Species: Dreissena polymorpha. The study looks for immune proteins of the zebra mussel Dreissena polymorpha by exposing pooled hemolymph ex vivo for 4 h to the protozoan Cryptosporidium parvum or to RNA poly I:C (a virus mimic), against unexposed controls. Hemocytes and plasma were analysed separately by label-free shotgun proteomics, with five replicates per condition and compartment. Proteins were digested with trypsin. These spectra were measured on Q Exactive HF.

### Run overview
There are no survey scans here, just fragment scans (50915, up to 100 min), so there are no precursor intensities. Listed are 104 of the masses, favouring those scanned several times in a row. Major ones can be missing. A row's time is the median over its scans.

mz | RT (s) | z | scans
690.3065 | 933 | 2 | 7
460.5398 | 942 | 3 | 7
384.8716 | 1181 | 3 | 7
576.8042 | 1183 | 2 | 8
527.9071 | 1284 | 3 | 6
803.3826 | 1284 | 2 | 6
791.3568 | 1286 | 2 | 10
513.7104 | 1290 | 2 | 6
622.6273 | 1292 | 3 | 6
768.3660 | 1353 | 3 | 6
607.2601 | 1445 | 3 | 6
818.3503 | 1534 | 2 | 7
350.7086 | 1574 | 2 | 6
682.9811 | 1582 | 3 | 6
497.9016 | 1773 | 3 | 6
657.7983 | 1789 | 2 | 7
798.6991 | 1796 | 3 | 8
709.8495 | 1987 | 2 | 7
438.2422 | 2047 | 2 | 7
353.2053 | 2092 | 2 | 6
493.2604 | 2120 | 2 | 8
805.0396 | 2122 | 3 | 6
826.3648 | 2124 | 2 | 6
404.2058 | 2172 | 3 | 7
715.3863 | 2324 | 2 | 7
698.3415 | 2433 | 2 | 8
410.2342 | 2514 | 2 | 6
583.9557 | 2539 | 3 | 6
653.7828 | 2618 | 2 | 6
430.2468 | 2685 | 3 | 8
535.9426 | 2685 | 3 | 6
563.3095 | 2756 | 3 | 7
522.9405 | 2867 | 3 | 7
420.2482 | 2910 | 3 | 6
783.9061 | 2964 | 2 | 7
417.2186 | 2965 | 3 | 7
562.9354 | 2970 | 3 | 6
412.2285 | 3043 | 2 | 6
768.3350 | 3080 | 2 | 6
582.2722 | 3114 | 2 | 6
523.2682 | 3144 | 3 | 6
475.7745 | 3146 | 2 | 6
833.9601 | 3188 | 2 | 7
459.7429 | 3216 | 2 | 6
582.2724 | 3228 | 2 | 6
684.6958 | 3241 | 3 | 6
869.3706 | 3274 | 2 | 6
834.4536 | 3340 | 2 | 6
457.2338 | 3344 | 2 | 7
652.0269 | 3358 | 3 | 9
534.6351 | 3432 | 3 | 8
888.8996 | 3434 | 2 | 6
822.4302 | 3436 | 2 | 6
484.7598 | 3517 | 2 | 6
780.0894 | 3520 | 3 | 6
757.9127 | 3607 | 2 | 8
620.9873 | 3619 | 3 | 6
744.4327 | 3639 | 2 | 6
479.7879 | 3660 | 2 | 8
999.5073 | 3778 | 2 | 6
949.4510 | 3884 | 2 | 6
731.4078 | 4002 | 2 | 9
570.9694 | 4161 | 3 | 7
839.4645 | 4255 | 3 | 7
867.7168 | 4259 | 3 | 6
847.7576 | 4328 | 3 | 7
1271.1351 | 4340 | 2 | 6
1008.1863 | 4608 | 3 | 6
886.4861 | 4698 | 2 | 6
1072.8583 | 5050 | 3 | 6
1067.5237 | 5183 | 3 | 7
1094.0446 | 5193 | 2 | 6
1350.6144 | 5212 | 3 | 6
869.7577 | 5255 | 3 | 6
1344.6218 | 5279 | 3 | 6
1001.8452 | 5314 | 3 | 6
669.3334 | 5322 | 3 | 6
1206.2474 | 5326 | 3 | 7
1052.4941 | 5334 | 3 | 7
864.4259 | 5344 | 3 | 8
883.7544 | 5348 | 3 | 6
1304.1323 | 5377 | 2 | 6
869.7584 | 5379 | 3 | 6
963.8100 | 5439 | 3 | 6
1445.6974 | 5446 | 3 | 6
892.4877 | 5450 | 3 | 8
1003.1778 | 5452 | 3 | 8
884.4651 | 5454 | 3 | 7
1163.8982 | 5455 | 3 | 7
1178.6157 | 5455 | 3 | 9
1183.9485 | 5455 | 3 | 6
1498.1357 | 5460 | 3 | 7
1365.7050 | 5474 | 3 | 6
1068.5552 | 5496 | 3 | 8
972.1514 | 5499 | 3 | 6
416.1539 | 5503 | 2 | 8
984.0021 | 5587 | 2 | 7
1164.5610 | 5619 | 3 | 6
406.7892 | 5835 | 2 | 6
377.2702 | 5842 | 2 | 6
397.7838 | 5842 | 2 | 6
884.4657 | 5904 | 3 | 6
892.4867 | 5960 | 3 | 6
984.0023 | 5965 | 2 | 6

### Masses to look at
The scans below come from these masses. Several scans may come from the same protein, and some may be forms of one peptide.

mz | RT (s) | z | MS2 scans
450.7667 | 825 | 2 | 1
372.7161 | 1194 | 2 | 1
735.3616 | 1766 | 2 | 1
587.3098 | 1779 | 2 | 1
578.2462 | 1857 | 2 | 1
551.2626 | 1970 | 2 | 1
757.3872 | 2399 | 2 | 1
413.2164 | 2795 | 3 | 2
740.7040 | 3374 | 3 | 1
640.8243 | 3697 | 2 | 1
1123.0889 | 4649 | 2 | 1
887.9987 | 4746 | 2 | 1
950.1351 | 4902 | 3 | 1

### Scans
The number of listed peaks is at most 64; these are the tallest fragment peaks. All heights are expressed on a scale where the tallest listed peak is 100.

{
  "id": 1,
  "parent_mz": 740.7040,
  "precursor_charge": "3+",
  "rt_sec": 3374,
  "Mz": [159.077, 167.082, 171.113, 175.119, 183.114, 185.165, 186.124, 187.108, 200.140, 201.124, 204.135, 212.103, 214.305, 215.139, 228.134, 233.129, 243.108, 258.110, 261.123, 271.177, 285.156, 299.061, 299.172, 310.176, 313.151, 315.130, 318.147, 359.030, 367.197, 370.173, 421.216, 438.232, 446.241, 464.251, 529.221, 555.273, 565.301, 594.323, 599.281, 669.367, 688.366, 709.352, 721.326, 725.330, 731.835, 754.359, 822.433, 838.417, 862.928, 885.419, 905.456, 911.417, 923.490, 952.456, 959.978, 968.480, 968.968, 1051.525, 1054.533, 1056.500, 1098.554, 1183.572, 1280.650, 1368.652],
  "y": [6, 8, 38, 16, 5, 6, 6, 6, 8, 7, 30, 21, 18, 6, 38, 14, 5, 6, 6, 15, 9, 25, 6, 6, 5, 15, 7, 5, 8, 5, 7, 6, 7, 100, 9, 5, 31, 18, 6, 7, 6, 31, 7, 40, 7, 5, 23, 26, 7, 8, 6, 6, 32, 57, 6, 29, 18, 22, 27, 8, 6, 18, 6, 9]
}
Peaks accounted for:
- 204.135: y_2 +GK
- 367.197: y_3 +Y
- 464.251: y_4 +P
- 565.301: y_5 +T
- 725.330: y_6 +C[+57.0215]
- 838.417: y_7 +L
- 952.456: y_8 +N
- 1051.525: y_9 +V
- 862.928: y_15^2
- 968.480: y_17^2 +PN
- 171.113: b_2 +GL
- 285.156: b_3 +N
- 1056.500: b_10
- 186.124: y_2-18
- 187.108: y_2-17
- 446.241: y_4-18
- 212.103: internal NP
- 233.129: internal PY-28
- 261.123: internal PY
- 313.151: internal PNT
- 318.147: internal PYG
Best match: GLNPNTTDKDLVNLC[+57.0215]TPYGK (confidence 0.99)
Source protein: RRM domain-containing protein (DPMN_063662, A0A9D4CAY4)
Likely also present: IGGAEMTIDGVQYK (2+, m/z 741.37): b_3 228.134, b_4 299.172, y_2 310.176, y_3 438.232, y_5 594.323, y_6 709.352, y_7 822.433, y_8 923.490, y_10 1183.572, y_13 1368.652

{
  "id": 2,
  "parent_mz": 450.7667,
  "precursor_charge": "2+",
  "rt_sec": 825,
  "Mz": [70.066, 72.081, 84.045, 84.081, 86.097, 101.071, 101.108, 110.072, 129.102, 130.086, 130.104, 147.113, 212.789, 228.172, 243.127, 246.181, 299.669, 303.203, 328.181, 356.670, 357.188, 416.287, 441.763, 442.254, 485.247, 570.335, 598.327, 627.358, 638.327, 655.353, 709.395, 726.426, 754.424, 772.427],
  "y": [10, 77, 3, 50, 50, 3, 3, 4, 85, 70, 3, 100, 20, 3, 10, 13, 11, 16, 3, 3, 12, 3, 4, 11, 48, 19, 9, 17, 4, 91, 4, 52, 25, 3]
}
Peaks accounted for:
- 147.113: y_1 +K
- 246.181: y_2 +V
- 303.203: y_3 +G
- 416.287: y_4 +L
- 357.188: b_3 +RAE
- 485.247: b_4 +Q
- 243.127: b_4^2
- 598.327: b_5 +L
- 299.669: b_5^2
- 655.353: b_6 +G
- 328.181: b_6^2
- 754.424: b_7 +V
- 129.102: y_1-18
- 130.086: y_1-17
- 228.172: y_2-18
- 638.327: b_6-17
- 570.335: a_5
- 627.358: a_6
- 726.426: a_7
- 441.763: precursor-18^2
- 442.254: precursor-17^2
- 72.081: immonium V
- 84.045: immonium E-18
- 84.081: immonium K-17
- 86.097: immonium L/I
- 101.071: immonium Q
- 101.108: immonium K
- 130.104: y_1-18 M+1
Best match: RAEQLGVK (confidence 0.99)
Source protein: Tr-type G domain-containing protein (DPMN_107685, A0A9D4K7C8)

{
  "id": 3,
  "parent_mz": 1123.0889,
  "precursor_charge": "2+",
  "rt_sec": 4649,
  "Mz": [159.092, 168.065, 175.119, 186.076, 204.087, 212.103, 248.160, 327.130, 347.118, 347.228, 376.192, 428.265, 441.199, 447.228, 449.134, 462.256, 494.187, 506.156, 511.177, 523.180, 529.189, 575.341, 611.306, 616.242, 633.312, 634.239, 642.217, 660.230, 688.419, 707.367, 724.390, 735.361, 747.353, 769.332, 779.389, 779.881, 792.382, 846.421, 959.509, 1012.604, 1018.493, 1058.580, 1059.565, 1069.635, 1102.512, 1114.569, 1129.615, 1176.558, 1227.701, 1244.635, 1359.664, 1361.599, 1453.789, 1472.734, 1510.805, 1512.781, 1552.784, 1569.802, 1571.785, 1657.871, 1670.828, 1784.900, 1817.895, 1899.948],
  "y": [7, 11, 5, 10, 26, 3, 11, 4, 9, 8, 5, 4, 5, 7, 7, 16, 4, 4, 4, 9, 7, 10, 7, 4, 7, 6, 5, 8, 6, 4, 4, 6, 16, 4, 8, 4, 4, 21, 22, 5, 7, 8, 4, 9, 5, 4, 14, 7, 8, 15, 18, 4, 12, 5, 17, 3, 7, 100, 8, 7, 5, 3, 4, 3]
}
Peaks accounted for:
- 248.160: y_2 +TK
- 347.228: y_3 +V
- 462.256: y_4 +D
- 575.341: y_5 +I
- 688.419: y_6 +L
- 1012.604: y_9 +PNL
- 1069.635: y_10 +G
- 1227.701: y_12 +GT
- 1453.789: y_14 +PE
- 1510.805: y_15 +G
- 1657.871: y_16 +F
- 1817.895: y_17 +C[+57.0215]
- 428.265: b_3 +KIW
- 735.361: b_5 +C[+57.0215]F
- 792.382: b_6 +G
- 1018.493: b_8 +PE
- 1176.558: b_10 +GT
- 779.389: b_14^2
- 1670.828: b_15 +L
- 707.367: a_5
- 1114.569: precursor-17^2
- 494.187: internal WC[+57.0215]F
- 159.092: immonium W
Best match: KIWC[+57.0215]FGPEGTGPNLLIDVTK (confidence 0.99)
Source protein: Tr-type G domain-containing protein (DPMN_107685, A0A9D4K7C8)

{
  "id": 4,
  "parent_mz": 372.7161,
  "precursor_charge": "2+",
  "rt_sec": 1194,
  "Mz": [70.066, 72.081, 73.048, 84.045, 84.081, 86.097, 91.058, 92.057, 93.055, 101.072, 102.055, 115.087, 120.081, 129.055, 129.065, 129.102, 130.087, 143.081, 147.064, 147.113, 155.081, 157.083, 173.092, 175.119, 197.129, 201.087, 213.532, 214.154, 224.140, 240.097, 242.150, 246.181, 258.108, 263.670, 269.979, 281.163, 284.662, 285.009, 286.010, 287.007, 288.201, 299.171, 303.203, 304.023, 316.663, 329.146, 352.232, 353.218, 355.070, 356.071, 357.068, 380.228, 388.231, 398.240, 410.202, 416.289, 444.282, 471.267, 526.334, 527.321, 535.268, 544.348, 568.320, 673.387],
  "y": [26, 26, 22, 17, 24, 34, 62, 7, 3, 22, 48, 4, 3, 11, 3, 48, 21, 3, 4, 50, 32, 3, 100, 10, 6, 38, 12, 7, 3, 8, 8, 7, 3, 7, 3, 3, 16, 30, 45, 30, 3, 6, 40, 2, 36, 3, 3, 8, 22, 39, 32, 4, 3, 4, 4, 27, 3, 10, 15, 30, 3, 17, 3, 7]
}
Compared with scan 2, this peptide measures about 156.10 Da lighter. Shared peaks include scan 2's y_1, y_2, y_3 and y_4. Moved by the same mass: that scan's b_3 to 201.087 (b_2 here), b_4 to 329.146 (b_3 here).
Peaks accounted for:
- 147.113: y_1 +K
- 246.181: y_2 +V
- 303.203: y_3 +G
- 416.289: y_4 +L
- 544.348: y_5 +Q
- 673.387: y_6 +E
- 201.087: b_2 +AE
- 329.146: b_3 +Q
- 129.102: y_1-18
- 130.087: y_1-17
- 527.321: y_5-17
- 173.092: a_2
- 299.171: internal QLG
- 398.240: internal QLGV
- 72.081: immonium V
- 84.045: immonium E-18
- 84.081: immonium K-17
- 86.097: immonium L/I
- 101.072: immonium Q
- 102.055: immonium E
Best match: AEQLGVK (confidence 0.99)
Source protein: Tr-type G domain-containing protein (DPMN_107685, A0A9D4K7C8)

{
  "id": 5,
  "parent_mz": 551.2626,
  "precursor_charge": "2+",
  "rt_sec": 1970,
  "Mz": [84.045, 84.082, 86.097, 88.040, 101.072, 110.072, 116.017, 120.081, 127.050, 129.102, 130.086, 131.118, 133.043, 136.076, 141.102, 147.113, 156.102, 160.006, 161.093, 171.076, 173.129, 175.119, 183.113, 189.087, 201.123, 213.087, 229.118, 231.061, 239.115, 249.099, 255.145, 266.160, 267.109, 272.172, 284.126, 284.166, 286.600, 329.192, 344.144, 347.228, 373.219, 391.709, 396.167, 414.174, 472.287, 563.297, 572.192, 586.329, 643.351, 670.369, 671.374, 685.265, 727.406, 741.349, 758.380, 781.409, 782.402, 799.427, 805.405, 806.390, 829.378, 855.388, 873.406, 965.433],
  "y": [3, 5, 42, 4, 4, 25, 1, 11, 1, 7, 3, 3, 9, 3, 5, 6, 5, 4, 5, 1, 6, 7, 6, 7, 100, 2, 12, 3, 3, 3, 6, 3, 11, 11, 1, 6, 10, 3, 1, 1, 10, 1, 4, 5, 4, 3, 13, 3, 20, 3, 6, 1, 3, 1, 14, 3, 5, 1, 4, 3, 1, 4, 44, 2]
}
Peaks accounted for:
- 175.119: y_1 +R
- 272.172: y_2 +P
- 373.219: y_3 +T
- 472.287: y_4 +V
- 586.329: y_5 +N
- 643.351: y_6 +G
- 758.380: y_7 +D
- 873.406: y_8 +D
- 229.118: b_2 +DI
- 344.144: b_3 +D
- 255.145: y_2-17
- 741.349: y_7-17
- 855.388: y_8-18
- 88.040: a_1
- 201.123: a_2
- 231.061: internal DD
- 86.097: immonium L/I
Best match: DIDDGNVTPR (confidence 0.99)
Source protein: Tr-type G domain-containing protein (DPMN_107685, A0A9D4K7C8)

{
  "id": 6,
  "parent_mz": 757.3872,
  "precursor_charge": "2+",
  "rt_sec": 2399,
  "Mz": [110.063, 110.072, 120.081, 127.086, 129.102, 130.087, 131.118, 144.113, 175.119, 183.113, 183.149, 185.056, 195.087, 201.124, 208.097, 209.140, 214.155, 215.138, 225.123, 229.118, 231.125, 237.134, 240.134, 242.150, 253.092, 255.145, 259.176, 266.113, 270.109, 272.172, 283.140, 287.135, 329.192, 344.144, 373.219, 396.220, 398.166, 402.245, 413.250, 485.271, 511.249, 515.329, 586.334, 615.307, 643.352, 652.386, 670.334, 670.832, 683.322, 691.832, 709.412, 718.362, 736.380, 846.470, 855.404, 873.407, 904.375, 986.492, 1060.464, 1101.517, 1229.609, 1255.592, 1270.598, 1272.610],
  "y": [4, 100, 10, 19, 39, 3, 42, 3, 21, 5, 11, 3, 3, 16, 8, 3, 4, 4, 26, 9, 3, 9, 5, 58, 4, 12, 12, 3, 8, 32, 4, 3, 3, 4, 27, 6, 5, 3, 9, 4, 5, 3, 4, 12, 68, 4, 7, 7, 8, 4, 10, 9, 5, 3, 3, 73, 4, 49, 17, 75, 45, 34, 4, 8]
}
Relative to scan 5, this peptide measures about 412.25 Da heavier. Shared peaks include that scan's y_1, y_2, y_3, y_5, y_6 and y_8.
Peaks accounted for:
- 175.119: y_1 +R
- 272.172: y_2 +P
- 373.219: y_3 +T
- 586.334: y_5 +NV
- 643.352: y_6 +G
- 873.407: y_8 +DD
- 986.492: y_9 +I
- 1101.517: y_10 +D
- 1272.610: y_11 +K[+43.0058]
- 242.150: b_2 +LQ
- 413.250: b_3 +K[+43.0058]
- 670.334: b_12^2
- 255.145: y_2-17
- 855.404: y_8-18
- 1255.592: y_11-17
- 691.832: y_12-18^2
- 225.123: b_2-17
- 396.220: b_3-17
- 511.249: b_4-17
- 214.155: a_2
- 183.113: internal VT-18
- 201.124: internal VT
- 229.118: internal DI
- 287.135: internal K[+43.0058]D
- 344.144: internal DID
- 670.832: b_12^2 M+1
Best match: LQK[+43.0058]DIDDGNVTPR (confidence 0.90)
Source protein: Tr-type G domain-containing protein (DPMN_107685, A0A9D4K7C8)

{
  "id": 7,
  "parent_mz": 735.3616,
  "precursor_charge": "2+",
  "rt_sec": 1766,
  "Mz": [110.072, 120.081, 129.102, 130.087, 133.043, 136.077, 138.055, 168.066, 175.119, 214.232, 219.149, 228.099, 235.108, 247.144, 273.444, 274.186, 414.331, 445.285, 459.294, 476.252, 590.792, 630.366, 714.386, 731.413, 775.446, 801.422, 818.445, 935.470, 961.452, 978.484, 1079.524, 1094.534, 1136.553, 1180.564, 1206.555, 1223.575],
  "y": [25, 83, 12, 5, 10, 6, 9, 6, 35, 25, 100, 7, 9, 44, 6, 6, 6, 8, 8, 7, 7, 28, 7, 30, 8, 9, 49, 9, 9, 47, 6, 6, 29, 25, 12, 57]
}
Peaks accounted for:
- 175.119: y_1 +R
- 274.186: y_2 +V
- 445.285: y_3 +K[+43.0058]
- 630.366: y_5 +GQ
- 731.413: y_6 +T
- 818.445: y_7 +S
- 978.484: y_8 +C[+57.0215]
- 1079.524: y_9 +T
- 1136.553: y_10 +G
- 1223.575: y_11 +S
- 247.144: b_2 +VF
- 714.386: y_6-17
- 801.422: y_7-17
- 961.452: y_8-17
- 1206.555: y_11-17
- 219.149: a_2
- 235.108: internal FS
- 120.081: immonium F
- 133.043: immonium C(cam)
Best match: VFSGTC[+57.0215]STGQK[+43.0058]VR (confidence 0.90)
Source protein: Tr-type G domain-containing protein (DPMN_107685, A0A9D4K7C8)

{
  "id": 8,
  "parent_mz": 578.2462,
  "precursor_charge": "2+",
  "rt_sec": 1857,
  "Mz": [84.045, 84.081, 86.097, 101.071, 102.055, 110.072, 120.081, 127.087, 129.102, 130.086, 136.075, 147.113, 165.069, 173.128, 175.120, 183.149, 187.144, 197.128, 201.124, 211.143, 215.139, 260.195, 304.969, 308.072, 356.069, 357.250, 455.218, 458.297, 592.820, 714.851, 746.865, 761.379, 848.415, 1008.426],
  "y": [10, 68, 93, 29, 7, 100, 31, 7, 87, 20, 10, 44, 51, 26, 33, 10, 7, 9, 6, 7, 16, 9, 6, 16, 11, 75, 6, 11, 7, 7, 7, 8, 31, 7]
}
Peaks accounted for:
- 147.113: y_1 +K
- 260.195: y_2 +L
- 357.250: y_3 +P
- 458.297: y_4 +T
- 761.379: y_7 +GDM
- 848.415: y_8 +S
- 308.072: b_2 +M[+15.9949]C[+57.0215]
- 129.102: y_1-18
- 130.086: y_1-17
- 84.081: immonium K-17
- 86.097: immonium L/I
Best match: M[+15.9949]C[+57.0215]SGDMTPLK (confidence 0.99)
Source protein: Tr-type G domain-containing protein (DPMN_107685, A0A9D4K7C8)

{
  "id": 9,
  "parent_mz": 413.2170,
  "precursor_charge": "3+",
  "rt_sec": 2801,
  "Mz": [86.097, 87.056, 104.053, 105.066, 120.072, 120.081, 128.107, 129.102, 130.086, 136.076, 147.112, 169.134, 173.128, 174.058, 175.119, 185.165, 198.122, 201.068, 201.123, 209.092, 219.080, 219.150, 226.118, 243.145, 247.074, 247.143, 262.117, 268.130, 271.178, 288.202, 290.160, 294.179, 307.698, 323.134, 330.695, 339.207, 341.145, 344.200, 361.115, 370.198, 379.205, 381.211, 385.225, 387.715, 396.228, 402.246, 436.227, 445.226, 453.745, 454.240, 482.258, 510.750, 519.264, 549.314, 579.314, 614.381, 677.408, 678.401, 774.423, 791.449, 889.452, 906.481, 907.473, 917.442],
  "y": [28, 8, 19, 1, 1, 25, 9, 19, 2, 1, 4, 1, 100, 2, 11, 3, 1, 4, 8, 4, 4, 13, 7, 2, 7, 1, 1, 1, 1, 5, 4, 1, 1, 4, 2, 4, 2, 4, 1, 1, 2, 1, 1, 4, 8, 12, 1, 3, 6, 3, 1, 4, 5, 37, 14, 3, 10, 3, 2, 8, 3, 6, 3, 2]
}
Peaks accounted for:
- 175.119: y_1 +R
- 288.202: y_2 +I
- 402.246: y_3 +N
- 549.314: y_4 +F
- 677.408: y_5 +K
- 339.207: y_5^2
- 791.449: y_6 +N
- 396.228: y_6^2
- 906.481: y_7 +D
- 453.745: y_7^2
- 519.264: y_8^2 +M
- 201.123: b_2 +SI
- 271.178: y_2-17
- 385.225: y_3-17
- 330.695: y_5-17^2
- 774.423: y_6-17
- 387.715: y_6-17^2
- 889.452: y_7-17
- 445.226: y_7-17^2
- 510.750: y_8-17^2
- 173.128: a_2
- 219.080: internal MD-28
- 243.145: internal NK
- 247.074: internal MD
- 262.117: internal FN
- 361.115: internal MDN
- 86.097: immonium L/I
- 87.056: immonium N
- 104.053: immonium M
- 120.081: immonium F
Best match: SIMDNKFNIR (confidence 0.99)
Source protein: Tr-type G domain-containing protein (DPMN_107685, A0A9D4K7C8)

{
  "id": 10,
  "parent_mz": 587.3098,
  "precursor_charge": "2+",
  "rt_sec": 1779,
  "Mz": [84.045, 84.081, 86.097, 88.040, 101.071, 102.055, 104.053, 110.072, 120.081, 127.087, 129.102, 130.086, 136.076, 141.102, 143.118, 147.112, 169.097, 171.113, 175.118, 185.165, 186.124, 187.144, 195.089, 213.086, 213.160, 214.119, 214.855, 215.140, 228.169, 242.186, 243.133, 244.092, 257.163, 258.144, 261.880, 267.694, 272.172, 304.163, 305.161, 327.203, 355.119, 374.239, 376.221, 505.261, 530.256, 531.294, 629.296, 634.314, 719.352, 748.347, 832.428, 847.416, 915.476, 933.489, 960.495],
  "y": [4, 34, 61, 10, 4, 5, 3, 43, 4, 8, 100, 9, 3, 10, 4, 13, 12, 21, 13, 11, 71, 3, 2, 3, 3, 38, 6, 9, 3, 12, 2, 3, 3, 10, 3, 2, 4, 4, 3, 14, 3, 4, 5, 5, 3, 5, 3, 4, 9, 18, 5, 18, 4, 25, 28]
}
Peaks accounted for:
- 147.112: y_1 +K
- 376.221: y_4 +GTA
- 505.261: y_5 +E
- 748.347: y_7 +NE
- 847.416: y_8 +V
- 960.495: y_9 +L
- 214.119: b_2 +NV
- 327.203: b_3 +L
- 129.102: y_1-18
- 130.086: y_1-17
- 186.124: a_2
- 185.165: internal VL-28
- 213.160: internal VL
- 244.092: internal NE
- 84.045: immonium E-18
- 84.081: immonium K-17
- 86.097: immonium L/I
- 102.055: immonium E
Best match: NVLVNEEGTAK (confidence 0.99)
Source protein: Tyrosine-protein kinase (DPMN_115108, A0A9D4QTG2)

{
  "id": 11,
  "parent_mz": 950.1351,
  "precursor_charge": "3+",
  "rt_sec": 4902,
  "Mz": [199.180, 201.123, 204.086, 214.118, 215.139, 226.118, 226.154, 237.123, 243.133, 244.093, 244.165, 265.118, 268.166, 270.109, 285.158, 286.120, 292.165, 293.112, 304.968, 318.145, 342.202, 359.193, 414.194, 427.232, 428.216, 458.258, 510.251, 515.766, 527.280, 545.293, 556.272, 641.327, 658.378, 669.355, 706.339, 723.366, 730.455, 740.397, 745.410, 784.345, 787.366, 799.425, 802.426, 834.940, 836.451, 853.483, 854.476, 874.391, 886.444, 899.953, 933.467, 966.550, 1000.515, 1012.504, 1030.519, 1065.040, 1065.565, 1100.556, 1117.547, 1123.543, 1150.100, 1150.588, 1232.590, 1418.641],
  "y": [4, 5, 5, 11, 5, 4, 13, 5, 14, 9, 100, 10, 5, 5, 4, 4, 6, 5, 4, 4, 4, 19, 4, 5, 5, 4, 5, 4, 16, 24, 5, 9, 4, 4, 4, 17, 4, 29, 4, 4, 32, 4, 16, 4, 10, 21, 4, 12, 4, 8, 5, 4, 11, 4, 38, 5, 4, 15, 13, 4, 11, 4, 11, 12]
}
Peaks accounted for:
- 244.165: y_2 +PK
- 359.193: y_3 +D
- 458.258: y_4 +V
- 545.293: y_5 +S
- 658.378: y_6 +I
- 745.410: y_7 +S
- 802.426: y_8 +G
- 933.467: y_9 +M
- 1030.519: y_10 +P
- 515.766: y_10^2
- 1117.547: y_11 +S
- 1232.590: y_12 +D
- 1418.641: y_14 +GE
- 428.216: b_4
- 527.280: b_5 +V
- 641.327: b_6 +N
- 740.397: b_7 +V
- 853.483: b_8 +I
- 966.550: b_9 +I
- 226.154: y_2-18
- 1012.504: y_10-18
- 510.251: b_5-17
- 723.366: b_7-17
- 836.451: b_8-17
- 201.123: internal SI
- 214.118: internal NV
- 215.139: internal IE-28
- 237.123: internal TY-28
- 243.133: internal IE
- 244.093: internal EN
- 265.118: internal TY
- 286.120: internal PMG
- 293.112: internal YE
- 427.232: internal NVNV
Best match: AIENVNVIIATYEGEDSPMGSISVDPK (confidence 0.99)
Source protein: Tr-type G domain-containing protein (DPMN_107685, A0A9D4K7C8)

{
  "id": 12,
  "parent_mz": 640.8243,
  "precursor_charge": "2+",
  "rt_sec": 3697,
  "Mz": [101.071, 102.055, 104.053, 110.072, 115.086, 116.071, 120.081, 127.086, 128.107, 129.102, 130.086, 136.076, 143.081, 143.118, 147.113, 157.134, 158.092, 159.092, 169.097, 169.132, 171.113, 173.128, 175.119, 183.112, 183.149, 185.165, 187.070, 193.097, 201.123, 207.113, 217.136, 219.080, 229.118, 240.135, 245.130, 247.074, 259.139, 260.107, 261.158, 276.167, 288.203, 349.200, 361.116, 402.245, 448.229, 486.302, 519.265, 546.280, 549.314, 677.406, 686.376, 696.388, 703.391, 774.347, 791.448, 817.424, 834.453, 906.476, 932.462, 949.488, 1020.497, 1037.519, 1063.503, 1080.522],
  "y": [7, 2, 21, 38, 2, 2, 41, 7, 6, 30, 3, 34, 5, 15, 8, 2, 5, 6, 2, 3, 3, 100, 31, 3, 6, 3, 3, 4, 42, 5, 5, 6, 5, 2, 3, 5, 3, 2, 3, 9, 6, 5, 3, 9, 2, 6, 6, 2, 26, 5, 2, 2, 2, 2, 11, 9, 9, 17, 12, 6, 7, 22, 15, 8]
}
Against scan 9, this peptide measures about 43.00 Da heavier. Shared peaks include scan 9's b_2, y_1, y_2, y_3 and y_4. Shifted by that mass: that scan's y_6 to 834.453, y_7 to 949.488.
Peaks accounted for:
- 175.119: y_1 +R
- 288.203: y_2 +I
- 402.245: y_3 +N
- 549.314: y_4 +F
- 834.453: y_6 +NK[+43.0058]
- 949.488: y_7 +D
- 1080.522: y_8 +M
- 201.123: b_2 +SI
- 158.092: y_1-17
- 703.391: y_5-17
- 817.424: y_6-17
- 932.462: y_7-17
- 1063.503: y_8-17
- 183.112: b_2-18
- 173.128: a_2
- 217.136: internal IM-28
- 219.080: internal MD-28
- 245.130: internal IM
- 247.074: internal MD
- 361.116: internal MDN
- 104.053: immonium M
- 120.081: immonium F
Best match: SIMDNK[+43.0058]FNIR (confidence 0.80)
Source protein: Tr-type G domain-containing protein (DPMN_107685, A0A9D4K7C8), if the peptide is right

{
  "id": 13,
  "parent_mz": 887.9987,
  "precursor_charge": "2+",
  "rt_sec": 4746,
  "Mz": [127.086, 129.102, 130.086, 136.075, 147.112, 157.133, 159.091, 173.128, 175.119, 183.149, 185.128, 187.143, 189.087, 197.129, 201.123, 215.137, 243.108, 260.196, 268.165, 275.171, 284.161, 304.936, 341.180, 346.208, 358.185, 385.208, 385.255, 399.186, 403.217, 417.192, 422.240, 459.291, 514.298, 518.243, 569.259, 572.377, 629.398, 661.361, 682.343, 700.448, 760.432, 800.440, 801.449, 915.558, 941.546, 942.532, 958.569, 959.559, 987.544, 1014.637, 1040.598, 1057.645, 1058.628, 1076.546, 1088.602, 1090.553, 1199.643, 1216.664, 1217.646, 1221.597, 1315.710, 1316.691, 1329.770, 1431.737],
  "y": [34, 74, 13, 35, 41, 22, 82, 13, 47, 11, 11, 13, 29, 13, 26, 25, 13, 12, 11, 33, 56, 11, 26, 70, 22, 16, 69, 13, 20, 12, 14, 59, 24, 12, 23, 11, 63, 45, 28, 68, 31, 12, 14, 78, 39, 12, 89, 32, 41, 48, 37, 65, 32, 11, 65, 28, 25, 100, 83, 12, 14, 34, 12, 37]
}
Peaks accounted for:
- 147.112: y_1 +K
- 275.171: y_3 +GA
- 346.208: y_4 +A
- 459.291: y_5 +I
- 572.377: y_6 +I
- 629.398: y_7 +G
- 958.569: y_10 +SK[+43.0058]A
- 1057.645: y_11 +V
- 189.087: b_2 +ST
- 403.217: b_4 +LT
- 518.243: b_5 +D
- 1316.691: b_13
- 129.102: y_1-18
- 130.086: y_1-17
- 201.123: y_2-17
- 941.546: y_10-17
- 1040.598: y_11-17
- 284.161: b_3-18
- 385.208: b_4-18
Best match: STLTDSLVSK[+43.0058]AGIIAGAK (confidence 0.85)
Source protein: Tr-type G domain-containing protein (DPMN_107685, A0A9D4K7C8)

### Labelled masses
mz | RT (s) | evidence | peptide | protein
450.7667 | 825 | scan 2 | RAEQLGVK | Tr-type G domain-containing protein (A0A9D4K7C8)
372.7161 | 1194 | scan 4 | AEQLGVK | Tr-type G domain-containing protein (A0A9D4K7C8)
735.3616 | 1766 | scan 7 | VFSGTC[+57.0215]STGQK[+43.0058]VR | Tr-type G domain-containing protein (A0A9D4K7C8)
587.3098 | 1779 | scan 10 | NVLVNEEGTAK | Tyrosine-protein kinase (A0A9D4QTG2)
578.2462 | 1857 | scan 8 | M[+15.9949]C[+57.0215]SGDMTPLK | Tr-type G domain-containing protein (A0A9D4K7C8)
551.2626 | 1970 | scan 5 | DIDDGNVTPR | Tr-type G domain-containing protein (A0A9D4K7C8)
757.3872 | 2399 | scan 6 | LQK[+43.0058]DIDDGNVTPR | Tr-type G domain-containing protein (A0A9D4K7C8)
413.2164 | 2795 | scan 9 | SIMDNKFNIR | Tr-type G domain-containing protein (A0A9D4K7C8)
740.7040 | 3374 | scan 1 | GLNPNTTDKDLVNLC[+57.0215]TPYGK | RRM domain-containing protein (A0A9D4CAY4)
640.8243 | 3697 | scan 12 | SIMDNK[+43.0058]FNIR (uncertain) | Tr-type G domain-containing protein (A0A9D4K7C8), if the peptide is right
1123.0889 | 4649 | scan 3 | KIWC[+57.0215]FGPEGTGPNLLIDVTK | Tr-type G domain-containing protein (A0A9D4K7C8)
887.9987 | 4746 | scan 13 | STLTDSLVSK[+43.0058]AGIIAGAK | Tr-type G domain-containing protein (A0A9D4K7C8)
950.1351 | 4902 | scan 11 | AIENVNVIIATYEGEDSPMGSISVDPK | Tr-type G domain-containing protein (A0A9D4K7C8)

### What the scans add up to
- Scans 2, 3, 4, 5, 6, 7, 8, 9, 11 and 13: 10 peptides of Tr-type G domain-containing protein (DPMN_107685, A0A9D4K7C8). These scans cover residues 11-20, 33-50, 184-210, 265-274, 309-316, 410-422, 607-619 and 642-661 of its 689 residues. Scan 12 may belong here too.